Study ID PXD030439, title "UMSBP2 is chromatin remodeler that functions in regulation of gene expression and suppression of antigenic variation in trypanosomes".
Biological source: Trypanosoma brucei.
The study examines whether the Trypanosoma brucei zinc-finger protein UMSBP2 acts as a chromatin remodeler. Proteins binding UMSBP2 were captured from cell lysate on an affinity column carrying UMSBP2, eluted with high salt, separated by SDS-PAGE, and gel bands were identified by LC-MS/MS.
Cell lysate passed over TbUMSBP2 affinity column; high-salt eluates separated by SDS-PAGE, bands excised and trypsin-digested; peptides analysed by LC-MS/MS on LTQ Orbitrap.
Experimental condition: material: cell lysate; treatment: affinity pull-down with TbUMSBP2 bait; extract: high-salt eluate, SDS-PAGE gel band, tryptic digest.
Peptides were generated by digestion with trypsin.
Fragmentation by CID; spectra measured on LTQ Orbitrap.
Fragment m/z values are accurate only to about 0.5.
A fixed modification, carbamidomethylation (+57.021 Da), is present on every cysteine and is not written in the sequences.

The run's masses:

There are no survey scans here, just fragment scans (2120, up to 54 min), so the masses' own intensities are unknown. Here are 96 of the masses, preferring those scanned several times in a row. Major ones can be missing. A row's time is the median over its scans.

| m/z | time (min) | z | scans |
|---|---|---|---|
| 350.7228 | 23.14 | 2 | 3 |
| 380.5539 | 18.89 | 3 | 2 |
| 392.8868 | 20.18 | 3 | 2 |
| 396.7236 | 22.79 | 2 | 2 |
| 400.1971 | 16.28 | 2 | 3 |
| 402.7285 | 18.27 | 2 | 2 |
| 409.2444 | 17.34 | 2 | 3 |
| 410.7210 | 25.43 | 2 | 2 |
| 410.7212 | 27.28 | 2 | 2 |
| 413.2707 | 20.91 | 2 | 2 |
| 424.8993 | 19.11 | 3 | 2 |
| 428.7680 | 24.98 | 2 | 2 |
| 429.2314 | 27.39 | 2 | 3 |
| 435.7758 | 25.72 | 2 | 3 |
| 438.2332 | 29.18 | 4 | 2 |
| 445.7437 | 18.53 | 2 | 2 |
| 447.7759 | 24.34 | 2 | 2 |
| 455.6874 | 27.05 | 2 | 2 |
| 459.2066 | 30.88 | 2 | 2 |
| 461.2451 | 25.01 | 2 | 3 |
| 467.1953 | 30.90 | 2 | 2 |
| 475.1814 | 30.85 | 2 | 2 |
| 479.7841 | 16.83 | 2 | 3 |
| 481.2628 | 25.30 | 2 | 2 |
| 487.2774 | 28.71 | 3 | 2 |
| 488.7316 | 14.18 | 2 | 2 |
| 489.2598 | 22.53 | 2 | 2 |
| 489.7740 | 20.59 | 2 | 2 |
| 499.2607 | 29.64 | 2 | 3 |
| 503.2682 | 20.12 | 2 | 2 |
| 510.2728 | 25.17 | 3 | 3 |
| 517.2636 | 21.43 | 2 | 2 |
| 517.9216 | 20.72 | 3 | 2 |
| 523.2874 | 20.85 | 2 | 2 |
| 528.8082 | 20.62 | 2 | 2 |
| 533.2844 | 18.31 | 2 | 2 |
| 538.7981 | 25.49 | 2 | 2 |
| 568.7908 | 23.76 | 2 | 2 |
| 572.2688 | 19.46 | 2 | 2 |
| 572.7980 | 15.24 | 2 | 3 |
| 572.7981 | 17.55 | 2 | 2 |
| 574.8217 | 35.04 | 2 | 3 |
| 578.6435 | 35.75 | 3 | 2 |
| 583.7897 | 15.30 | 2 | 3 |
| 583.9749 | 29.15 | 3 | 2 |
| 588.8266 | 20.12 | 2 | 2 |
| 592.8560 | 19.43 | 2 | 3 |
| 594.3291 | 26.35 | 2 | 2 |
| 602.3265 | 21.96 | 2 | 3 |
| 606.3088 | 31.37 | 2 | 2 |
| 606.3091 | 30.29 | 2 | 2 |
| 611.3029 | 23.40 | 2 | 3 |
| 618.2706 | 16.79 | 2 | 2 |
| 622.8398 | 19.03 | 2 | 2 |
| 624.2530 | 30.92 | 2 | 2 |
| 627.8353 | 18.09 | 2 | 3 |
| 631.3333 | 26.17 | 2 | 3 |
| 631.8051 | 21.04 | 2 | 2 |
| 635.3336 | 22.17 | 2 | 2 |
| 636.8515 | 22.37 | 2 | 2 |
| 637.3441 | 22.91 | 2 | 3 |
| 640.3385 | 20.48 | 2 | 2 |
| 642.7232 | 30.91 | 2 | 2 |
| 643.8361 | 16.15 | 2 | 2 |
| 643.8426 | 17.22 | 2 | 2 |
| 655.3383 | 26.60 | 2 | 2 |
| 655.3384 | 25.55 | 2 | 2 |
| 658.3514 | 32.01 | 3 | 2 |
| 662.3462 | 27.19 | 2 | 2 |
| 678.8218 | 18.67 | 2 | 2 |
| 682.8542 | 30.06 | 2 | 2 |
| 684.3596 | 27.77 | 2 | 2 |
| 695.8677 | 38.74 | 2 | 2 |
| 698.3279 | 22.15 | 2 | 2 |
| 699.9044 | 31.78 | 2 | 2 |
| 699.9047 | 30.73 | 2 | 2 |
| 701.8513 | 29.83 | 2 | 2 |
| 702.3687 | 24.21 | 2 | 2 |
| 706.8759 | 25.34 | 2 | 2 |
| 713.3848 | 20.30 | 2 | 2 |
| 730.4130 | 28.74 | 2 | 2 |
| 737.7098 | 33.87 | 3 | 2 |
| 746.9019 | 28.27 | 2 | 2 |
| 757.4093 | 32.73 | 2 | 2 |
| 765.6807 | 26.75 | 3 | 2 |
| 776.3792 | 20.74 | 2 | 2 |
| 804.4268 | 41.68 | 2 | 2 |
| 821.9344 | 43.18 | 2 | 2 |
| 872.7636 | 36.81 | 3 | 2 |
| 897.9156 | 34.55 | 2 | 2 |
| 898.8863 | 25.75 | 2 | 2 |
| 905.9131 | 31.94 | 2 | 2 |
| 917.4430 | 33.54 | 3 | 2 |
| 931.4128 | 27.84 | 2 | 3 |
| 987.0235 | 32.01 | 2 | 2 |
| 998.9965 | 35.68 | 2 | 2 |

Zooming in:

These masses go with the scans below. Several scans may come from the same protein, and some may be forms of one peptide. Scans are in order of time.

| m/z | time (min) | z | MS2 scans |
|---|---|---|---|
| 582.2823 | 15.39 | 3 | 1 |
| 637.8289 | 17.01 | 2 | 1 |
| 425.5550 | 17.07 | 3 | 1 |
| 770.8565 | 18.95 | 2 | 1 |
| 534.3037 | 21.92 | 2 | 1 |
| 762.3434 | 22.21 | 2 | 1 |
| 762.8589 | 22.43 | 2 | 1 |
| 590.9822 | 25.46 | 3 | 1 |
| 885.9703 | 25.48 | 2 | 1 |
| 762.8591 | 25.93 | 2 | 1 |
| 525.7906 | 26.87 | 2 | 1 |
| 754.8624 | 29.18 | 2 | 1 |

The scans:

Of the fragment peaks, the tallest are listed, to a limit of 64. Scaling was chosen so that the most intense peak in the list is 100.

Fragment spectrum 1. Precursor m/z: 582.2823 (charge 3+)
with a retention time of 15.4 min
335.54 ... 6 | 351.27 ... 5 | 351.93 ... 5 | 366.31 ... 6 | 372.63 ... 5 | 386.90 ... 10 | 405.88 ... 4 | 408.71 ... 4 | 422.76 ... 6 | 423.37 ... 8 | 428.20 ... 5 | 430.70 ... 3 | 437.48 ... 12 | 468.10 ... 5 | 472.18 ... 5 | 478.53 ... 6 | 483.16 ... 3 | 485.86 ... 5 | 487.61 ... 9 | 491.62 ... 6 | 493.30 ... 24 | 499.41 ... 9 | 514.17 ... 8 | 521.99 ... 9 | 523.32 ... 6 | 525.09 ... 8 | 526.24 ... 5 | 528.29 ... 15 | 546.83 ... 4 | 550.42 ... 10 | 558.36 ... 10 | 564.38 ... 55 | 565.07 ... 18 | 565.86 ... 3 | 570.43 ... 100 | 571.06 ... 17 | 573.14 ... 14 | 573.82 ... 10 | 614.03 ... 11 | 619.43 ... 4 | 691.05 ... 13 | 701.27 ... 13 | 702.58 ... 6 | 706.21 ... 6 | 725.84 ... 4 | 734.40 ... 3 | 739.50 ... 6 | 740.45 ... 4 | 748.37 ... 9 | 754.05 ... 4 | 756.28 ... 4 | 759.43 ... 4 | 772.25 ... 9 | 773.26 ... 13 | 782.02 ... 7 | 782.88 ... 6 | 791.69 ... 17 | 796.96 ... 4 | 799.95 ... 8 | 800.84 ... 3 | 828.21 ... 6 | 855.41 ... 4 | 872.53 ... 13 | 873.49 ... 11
Peak labels:
386.90: y7++
437.48: y8++
472.18: y4
487.61: b8++
558.36: y10++
564.38: b10-H2O++
573.14: b10++
691.05: y12++
701.27: y6
759.43: b6
772.25: y7
791.69: y14++
872.53: b7
Assignment: YSNHQELTATQHTSK (99%)
Protein: RNA-binding protein, putative (Tb09.211.0560, Q38EA2)

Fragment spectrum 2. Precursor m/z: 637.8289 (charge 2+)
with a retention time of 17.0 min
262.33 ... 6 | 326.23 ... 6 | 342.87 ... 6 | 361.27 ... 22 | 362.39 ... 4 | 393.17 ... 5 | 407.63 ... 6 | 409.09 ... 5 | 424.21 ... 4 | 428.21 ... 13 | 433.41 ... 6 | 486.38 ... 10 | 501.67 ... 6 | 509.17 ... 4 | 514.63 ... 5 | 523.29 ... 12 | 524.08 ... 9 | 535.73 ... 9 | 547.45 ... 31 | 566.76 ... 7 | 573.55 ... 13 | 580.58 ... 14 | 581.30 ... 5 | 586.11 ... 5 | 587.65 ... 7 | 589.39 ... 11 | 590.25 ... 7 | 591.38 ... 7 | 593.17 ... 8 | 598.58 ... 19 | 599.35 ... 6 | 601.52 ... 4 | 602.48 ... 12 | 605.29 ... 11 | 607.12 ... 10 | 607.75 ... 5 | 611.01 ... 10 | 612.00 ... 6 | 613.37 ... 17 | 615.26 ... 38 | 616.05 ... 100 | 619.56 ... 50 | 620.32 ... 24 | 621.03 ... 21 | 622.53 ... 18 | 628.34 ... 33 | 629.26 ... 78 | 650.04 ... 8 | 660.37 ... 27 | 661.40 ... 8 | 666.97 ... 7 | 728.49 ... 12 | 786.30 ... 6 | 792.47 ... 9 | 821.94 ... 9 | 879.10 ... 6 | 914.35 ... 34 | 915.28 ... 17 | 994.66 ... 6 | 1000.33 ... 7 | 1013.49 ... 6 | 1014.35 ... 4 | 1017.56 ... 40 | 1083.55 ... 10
Peak labels:
262.33: y2
361.27: y3
362.39: y3 isotope
486.38: b4
547.45: y5
615.26: b5
629.26: precursor-H2O++
660.37: y6
661.40: y6 isotope
728.49: b6
914.35: b8
915.28: b8 isotope
1013.49: b9
1014.35: b9 isotope
1017.56: y9
1083.55: b10-NH3
Assignment: TRNNEIGEVSR (99%)
Protein: RNA-binding protein, putative (Tb09.211.0560, Q38EA2)

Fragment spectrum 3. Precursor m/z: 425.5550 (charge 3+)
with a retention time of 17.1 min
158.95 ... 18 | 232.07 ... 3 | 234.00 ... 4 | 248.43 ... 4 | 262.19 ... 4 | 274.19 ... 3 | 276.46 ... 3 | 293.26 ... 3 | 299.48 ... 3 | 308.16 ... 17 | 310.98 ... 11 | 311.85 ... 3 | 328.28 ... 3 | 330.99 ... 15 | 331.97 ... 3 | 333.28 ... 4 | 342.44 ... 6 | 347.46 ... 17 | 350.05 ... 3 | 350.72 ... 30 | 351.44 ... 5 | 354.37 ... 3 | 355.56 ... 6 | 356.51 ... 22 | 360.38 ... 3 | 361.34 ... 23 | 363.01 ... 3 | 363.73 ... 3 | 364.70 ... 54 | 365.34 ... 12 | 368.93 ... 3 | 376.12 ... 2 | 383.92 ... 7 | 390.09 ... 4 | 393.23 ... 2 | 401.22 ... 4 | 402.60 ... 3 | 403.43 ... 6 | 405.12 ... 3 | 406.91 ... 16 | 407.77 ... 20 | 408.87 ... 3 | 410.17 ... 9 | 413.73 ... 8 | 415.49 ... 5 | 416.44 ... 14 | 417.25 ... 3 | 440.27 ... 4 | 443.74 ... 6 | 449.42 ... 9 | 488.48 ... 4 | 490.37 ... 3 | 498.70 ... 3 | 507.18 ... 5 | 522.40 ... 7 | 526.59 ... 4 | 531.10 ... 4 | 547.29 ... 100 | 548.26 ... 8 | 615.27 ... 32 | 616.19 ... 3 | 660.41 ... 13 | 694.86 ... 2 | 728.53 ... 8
Same neutral mass as scan 2, at another charge and at about the same time. Recurring here: scan 2's b5, b6, y2, y3, y5 and y6.
Peak labels:
262.19: y2
308.16: b5++
330.99: y6++
361.34: y3
364.70: b6++
490.37: y4
547.29: y5
548.26: y5 isotope
615.27: b5
616.19: b5 isotope
660.41: y6
728.53: b6
Assignment: TRNNEIGEVSR (99%)
Protein: RNA-binding protein, putative (Tb09.211.0560, Q38EA2)

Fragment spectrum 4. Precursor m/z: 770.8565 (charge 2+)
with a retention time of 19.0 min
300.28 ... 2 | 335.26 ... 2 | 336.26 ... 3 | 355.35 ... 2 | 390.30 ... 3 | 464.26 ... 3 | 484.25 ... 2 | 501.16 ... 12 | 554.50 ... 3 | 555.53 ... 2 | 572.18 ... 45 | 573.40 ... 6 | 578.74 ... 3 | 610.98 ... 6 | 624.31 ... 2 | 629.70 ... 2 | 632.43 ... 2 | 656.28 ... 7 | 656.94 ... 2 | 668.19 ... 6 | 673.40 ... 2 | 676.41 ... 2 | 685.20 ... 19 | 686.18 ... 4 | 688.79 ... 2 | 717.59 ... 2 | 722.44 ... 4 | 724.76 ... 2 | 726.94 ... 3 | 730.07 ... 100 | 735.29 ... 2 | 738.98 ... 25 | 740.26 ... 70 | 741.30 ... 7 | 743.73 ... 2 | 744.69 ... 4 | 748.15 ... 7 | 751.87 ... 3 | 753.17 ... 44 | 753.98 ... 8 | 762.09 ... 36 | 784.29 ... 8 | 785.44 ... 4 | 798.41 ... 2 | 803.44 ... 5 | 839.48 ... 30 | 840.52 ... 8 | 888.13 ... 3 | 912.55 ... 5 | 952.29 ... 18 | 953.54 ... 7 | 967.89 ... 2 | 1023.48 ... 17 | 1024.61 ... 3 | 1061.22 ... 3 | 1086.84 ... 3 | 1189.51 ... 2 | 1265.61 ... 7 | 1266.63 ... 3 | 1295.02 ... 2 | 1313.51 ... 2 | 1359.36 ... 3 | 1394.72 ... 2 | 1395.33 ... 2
Peak labels:
335.26: y3
390.30: b3
464.26: y4
501.16: b4-NH3
572.18: b5-NH3
685.20: b6-NH3
686.18: b6-NH3 isotope
740.26: y6
741.30: y6 isotope
762.09: precursor-H2O++
784.29: b7-NH3
785.44: b7-NH3 isotope
839.48: y7
840.52: y7 isotope
952.29: y8
1023.48: y9
1024.61: y9 isotope
1189.51: b10-NH3
Assignment: QM[Oxidation]NQALVEM[Oxidation]ESTK (99%)
Protein: RNA-binding protein, putative (Tb09.211.0560, Q38EA2)

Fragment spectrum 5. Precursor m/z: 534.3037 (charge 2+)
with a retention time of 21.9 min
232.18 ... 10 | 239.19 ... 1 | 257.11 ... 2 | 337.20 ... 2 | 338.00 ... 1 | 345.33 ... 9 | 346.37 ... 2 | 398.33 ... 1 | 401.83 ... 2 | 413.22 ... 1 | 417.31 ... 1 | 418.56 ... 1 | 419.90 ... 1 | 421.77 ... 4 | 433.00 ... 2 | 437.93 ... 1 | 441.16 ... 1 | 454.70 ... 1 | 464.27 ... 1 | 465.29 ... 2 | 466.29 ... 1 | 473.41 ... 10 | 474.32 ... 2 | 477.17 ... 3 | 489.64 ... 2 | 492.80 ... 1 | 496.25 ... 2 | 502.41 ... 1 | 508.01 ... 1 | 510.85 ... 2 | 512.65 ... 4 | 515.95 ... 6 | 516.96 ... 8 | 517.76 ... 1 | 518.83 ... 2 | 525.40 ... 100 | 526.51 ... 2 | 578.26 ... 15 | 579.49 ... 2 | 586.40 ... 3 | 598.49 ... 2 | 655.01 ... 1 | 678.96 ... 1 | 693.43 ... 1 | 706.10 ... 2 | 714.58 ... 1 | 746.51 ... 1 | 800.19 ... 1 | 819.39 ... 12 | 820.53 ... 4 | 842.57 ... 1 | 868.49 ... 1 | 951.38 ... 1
Peak labels:
232.18: y2
337.20: b3-NH3
345.33: y3
421.77: y7++
473.41: y4
474.32: y4 isotope
525.40: precursor-H2O++
578.26: b5-NH3
586.40: y5
819.39: b7-NH3
820.53: b7-NH3 isotope
Assignment: QPQQLQIGR (99%)
Protein: RNA-binding protein, putative (Tb09.211.0560, Q38EA2)

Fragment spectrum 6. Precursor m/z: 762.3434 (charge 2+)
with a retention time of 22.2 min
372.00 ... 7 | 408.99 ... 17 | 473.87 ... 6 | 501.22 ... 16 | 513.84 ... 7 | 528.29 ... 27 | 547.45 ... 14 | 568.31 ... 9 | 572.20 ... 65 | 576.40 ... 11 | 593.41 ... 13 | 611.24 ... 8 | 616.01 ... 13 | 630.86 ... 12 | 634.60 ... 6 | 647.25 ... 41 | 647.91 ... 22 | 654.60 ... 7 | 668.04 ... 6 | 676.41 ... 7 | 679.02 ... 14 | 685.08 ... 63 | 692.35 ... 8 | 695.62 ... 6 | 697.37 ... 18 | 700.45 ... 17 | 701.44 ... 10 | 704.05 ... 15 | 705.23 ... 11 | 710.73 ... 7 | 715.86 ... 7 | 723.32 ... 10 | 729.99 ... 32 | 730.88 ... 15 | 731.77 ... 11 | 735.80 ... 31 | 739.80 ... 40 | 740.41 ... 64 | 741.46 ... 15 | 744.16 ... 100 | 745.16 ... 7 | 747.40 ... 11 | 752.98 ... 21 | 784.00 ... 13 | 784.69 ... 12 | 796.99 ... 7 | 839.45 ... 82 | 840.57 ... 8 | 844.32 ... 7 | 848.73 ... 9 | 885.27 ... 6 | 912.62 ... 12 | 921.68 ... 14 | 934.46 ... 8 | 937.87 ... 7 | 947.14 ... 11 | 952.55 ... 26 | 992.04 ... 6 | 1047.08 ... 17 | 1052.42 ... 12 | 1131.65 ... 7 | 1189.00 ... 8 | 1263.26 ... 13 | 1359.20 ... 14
Against scan 4, this peptide measures about 17.03 Da lighter. Recurring here: scan 4's y6, y7 and y8.
Peak labels:
501.22: b4
572.20: b5
576.40: y10++
611.24: y5
723.32: y6-NH3
740.41: y6
741.46: y6 isotope
839.45: y7
840.57: y7 isotope
934.46: y8-H2O
952.55: y8
Assignment: [Gln->pyro-Glu]-QM[Oxidation]NQALVEM[Oxidation]ESTK (99%)
Protein: RNA-binding protein, putative (Tb09.211.0560, Q38EA2)

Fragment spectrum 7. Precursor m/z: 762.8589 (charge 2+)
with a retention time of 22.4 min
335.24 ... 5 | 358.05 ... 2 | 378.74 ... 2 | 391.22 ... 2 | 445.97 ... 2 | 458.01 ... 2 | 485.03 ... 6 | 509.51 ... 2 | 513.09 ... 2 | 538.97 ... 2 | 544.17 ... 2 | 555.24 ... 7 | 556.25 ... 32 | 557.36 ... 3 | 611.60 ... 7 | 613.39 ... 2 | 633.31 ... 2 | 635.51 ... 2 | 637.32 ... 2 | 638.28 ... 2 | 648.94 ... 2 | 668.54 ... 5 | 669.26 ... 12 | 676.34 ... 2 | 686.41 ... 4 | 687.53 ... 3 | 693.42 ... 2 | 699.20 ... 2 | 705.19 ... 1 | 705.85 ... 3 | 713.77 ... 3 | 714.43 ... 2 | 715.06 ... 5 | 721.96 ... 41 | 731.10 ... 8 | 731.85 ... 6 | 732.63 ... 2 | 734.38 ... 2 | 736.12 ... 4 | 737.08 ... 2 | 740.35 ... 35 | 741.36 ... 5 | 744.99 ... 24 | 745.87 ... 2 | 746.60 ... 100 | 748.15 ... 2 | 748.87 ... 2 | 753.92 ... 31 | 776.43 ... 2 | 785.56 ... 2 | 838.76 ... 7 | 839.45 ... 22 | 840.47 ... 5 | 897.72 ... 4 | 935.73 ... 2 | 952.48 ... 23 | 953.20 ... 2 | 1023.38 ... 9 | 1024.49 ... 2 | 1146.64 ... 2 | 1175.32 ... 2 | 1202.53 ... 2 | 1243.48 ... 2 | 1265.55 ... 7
Relative to scan 4, this peptide measures about 16.00 Da lighter. Recurring here: that scan's y3, y6, y7, y8 and y9.
Peak labels:
335.24: y3
555.24: b5-H2O
556.25: b5-NH3
557.36: b5-NH3 isotope
633.31: y11++
669.26: b6-NH3
686.41: b6
740.35: y6
741.36: y6 isotope
753.92: precursor-H2O++
785.56: b7
839.45: y7
840.47: y7 isotope
952.48: y8
1023.38: y9
1024.49: y9 isotope
1265.55: y11
Assignment: QMNQALVEM[Oxidation]ESTK (99%)
Protein: RNA-binding protein, putative (Tb09.211.0560, Q38EA2)

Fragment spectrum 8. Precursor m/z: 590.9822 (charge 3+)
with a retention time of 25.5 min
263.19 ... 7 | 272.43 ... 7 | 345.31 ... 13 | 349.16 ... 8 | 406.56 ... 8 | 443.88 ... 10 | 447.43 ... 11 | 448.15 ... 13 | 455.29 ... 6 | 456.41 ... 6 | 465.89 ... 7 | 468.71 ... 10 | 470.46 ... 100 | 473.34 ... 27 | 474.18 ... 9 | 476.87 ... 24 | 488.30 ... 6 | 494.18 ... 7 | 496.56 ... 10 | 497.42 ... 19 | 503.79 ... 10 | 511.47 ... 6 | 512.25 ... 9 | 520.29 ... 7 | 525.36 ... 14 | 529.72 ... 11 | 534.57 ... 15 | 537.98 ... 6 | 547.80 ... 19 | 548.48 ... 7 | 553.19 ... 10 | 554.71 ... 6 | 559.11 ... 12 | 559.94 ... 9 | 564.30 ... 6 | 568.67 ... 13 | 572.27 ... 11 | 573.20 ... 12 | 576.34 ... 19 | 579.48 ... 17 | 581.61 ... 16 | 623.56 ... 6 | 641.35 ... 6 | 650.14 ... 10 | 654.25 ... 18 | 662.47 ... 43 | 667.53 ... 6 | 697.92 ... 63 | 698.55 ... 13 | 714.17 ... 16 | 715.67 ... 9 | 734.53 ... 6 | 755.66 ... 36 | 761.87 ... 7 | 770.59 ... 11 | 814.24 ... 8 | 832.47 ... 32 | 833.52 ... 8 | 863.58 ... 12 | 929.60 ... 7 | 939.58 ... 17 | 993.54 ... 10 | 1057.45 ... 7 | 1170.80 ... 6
Peak labels:
345.31: y3
349.16: a4
448.15: b5
455.29: y4-H2O
470.46: y8++
473.34: y4
474.18: y4 isotope
520.29: b10-H2O++
529.72: b10++
534.57: y9++
553.19: y14+++
572.27: y15+++
576.34: b6
650.14: b12++
662.47: y11++
697.92: y12++
714.17: b13++
755.66: y13++
770.59: b14++
832.47: b8
833.52: b8 isotope
929.60: b9
939.58: y8
1057.45: b10
Assignment: GGFDAQKQPQQLQIGR (99%)
Protein: RNA-binding protein, putative (Tb09.211.0560, Q38EA2)

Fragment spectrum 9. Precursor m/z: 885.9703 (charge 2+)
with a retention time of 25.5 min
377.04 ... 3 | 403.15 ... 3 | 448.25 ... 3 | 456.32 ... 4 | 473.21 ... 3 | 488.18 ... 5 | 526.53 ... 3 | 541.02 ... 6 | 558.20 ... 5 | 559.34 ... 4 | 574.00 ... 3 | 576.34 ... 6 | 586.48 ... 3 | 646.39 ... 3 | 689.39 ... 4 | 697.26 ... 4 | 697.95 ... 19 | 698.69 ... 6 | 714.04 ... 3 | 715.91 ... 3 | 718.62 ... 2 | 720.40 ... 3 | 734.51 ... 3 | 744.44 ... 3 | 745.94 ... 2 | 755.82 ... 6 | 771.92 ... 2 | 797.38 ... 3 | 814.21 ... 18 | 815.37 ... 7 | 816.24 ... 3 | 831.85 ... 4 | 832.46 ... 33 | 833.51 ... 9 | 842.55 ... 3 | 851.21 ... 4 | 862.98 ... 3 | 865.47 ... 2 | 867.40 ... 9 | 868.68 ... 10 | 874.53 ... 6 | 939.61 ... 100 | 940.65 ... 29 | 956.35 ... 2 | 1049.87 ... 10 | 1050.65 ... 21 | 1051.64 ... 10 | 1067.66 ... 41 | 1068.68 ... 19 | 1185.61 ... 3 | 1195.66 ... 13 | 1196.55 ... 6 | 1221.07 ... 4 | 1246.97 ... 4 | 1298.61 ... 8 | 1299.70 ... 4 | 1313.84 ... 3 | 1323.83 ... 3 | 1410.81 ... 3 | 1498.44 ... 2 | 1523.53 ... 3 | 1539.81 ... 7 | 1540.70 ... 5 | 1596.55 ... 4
The same neutral mass as scan 8, in a different charge state and at about the same time. The peaks in common include that scan's b5, b6, b8, y4, y8 and y12++.
Peak labels:
448.25: b5
456.32: y4-NH3
473.21: y4
558.20: b6-H2O
576.34: b6
586.48: y5
697.95: y12++
832.46: b8
833.51: b8 isotope
842.55: y7
939.61: y8
940.65: y8 isotope
1050.65: y9-NH3
1051.64: y9-NH3 isotope
1067.66: y9
1068.68: y9 isotope
1185.61: b11
1195.66: y10
1196.55: y10 isotope
1298.61: b12
1299.70: b12 isotope
1323.83: y11
1539.81: b14
1540.70: b14 isotope
Assignment: GGFDAQKQPQQLQIGR (99%)
Protein: RNA-binding protein, putative (Tb09.211.0560, Q38EA2)

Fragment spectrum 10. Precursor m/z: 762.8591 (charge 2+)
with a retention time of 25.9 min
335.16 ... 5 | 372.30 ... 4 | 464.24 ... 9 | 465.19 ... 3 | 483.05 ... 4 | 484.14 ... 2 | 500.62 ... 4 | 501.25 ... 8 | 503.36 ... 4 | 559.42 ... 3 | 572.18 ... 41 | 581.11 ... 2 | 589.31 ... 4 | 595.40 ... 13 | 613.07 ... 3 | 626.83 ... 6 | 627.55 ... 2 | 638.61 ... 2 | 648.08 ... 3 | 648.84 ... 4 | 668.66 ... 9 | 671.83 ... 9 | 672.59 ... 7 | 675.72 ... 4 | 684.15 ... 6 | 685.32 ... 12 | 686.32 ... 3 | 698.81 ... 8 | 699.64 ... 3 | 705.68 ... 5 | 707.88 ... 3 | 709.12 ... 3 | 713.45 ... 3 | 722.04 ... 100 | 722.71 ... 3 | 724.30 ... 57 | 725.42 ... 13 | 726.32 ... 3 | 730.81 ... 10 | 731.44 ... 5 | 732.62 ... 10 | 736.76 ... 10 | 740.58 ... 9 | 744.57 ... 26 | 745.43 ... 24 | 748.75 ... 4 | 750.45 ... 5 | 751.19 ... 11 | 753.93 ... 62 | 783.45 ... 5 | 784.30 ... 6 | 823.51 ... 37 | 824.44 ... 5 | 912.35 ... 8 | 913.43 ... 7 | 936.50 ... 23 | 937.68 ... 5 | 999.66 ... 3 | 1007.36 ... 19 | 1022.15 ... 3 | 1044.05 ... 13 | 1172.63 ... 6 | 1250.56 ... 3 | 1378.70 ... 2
Compared with scan 4, the neutral mass is about 15.99 Da lighter. Recurring here: scan 4's y3 and y4. Moved by the same mass: scan 4's y6 to 724.30, y7 to 823.51, y8 to 936.50, y9 to 1007.36.
Peak labels:
335.16: y3
372.30: b3-H2O
464.24: y4
465.19: y4 isotope
501.25: b4-NH3
572.18: b5-NH3
589.31: b5
595.40: y5
685.32: b6-NH3
686.32: b6-NH3 isotope
698.81: y12++
724.30: y6
725.42: y6 isotope
753.93: precursor-H2O++
783.45: b7-H2O
784.30: b7-NH3
823.51: y7
824.44: y7 isotope
912.35: b8-H2O
936.50: y8
937.68: y8 isotope
1007.36: y9
1172.63: b10-H2O
Assignment: QM[Oxidation]NQALVEMESTK (99%)
Protein: RNA-binding protein, putative (Tb09.211.0560, Q38EA2)

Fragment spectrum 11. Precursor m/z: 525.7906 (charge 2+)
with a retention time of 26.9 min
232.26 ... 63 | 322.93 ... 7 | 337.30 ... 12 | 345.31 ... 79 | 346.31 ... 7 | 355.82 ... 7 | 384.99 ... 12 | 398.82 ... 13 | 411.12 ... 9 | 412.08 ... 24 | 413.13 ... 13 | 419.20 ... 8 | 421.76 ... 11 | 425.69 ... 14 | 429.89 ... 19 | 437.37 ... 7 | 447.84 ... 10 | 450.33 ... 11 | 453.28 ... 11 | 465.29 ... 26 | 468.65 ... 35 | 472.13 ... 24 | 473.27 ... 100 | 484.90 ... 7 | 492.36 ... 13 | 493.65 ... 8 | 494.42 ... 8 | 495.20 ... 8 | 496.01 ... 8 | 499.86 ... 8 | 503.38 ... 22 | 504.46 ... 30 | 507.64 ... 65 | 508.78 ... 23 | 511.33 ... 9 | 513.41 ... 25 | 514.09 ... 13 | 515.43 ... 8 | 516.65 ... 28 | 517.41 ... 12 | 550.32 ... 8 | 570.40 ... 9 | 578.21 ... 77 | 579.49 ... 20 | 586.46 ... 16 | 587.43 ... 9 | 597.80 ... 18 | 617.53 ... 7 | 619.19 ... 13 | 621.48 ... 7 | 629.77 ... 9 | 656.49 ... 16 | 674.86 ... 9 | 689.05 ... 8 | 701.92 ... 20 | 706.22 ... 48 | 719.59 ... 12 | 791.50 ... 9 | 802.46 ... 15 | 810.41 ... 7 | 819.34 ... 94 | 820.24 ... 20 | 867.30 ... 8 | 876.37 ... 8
Compared with scan 5, this peptide measures about 17.03 Da lighter. Shared peaks include that scan's y2, y3, y4, y5 and y7++.
Peak labels:
232.26: y2
337.30: b3
345.31: y3
421.76: y7++
437.37: a4
465.29: b4
473.27: y4
550.32: a5
578.21: b5
586.46: y5
706.22: b6
802.46: b7-NH3
819.34: b7
820.24: b7 isotope
876.37: b8
Assignment: [Gln->pyro-Glu]-QPQQLQIGR (99%)
Protein: RNA-binding protein, putative (Tb09.211.0560, Q38EA2)

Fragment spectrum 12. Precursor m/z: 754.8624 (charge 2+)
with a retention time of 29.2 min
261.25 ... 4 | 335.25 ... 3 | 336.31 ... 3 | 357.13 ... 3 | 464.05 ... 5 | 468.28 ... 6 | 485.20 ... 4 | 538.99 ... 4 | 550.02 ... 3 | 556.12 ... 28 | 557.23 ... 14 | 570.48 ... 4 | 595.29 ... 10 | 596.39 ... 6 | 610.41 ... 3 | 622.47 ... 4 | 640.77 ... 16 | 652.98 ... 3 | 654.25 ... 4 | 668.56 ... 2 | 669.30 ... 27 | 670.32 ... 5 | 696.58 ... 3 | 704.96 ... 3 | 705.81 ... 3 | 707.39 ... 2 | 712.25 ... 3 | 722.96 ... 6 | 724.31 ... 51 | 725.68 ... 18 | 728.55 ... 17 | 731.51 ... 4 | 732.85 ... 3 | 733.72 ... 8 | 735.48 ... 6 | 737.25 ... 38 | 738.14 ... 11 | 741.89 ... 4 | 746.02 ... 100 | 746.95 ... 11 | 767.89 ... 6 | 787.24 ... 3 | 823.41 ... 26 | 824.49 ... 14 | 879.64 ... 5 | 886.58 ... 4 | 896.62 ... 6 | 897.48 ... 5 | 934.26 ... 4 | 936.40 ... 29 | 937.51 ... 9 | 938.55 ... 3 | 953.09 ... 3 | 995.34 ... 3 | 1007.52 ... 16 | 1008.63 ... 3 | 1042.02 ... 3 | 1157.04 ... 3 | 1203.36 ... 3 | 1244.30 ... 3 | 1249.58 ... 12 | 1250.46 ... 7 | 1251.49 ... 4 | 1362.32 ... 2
Against scan 7, this peptide measures about 15.99 Da lighter. Recurring here: scan 7's y3. Shifted by that mass: scan 7's y6 to 724.31, y7 to 823.41, y8 to 936.40, y9 to 1007.52, y11 to 1249.58.
Peak labels:
335.25: y3
357.13: b3-NH3
485.20: b4-NH3
556.12: b5-NH3
557.23: b5-NH3 isotope
595.29: y5
669.30: b6-NH3
670.32: b6-NH3 isotope
707.39: y6-NH3
724.31: y6
746.02: precursor-H2O++
823.41: y7
824.49: y7 isotope
936.40: y8
937.51: y8 isotope
1007.52: y9
1008.63: y9 isotope
1249.58: y11
1250.46: y11 isotope
Assignment: QMNQALVEMESTK (99%)
Protein: RNA-binding protein, putative (Tb09.211.0560, Q38EA2)

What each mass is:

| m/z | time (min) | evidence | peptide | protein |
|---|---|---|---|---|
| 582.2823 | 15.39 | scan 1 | YSNHQELTATQHTSK | RNA-binding protein, putative (Q38EA2) |
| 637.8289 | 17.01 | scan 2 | TRNNEIGEVSR | RNA-binding protein, putative (Q38EA2) |
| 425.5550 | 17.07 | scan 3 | TRNNEIGEVSR | RNA-binding protein, putative (Q38EA2) |
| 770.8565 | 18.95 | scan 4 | QM[Oxidation]NQALVEM[Oxidation]ESTK | RNA-binding protein, putative (Q38EA2) |
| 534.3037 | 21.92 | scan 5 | QPQQLQIGR | RNA-binding protein, putative (Q38EA2) |
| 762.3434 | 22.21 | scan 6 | [Gln->pyro-Glu]-QM[Oxidation]NQALVEM[Oxidation]ESTK | RNA-binding protein, putative (Q38EA2) |
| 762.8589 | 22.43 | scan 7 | QMNQALVEM[Oxidation]ESTK | RNA-binding protein, putative (Q38EA2) |
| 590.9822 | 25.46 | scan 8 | GGFDAQKQPQQLQIGR | RNA-binding protein, putative (Q38EA2) |
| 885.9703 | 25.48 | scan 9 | GGFDAQKQPQQLQIGR | RNA-binding protein, putative (Q38EA2) |
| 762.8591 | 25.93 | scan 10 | QM[Oxidation]NQALVEMESTK | RNA-binding protein, putative (Q38EA2) |
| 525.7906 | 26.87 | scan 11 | [Gln->pyro-Glu]-QPQQLQIGR | RNA-binding protein, putative (Q38EA2) |
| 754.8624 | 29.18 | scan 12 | QMNQALVEMESTK | RNA-binding protein, putative (Q38EA2) |

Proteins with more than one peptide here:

- Scans 1, 2, 3, 4, 5, 6, 7, 8, 9, 10, 11 and 12: 5 peptides of RNA-binding protein, putative (Tb09.211.0560, Q38EA2). These scans cover residues 48-63, 72-82, 116-128 and 154-168 of its 327 residues.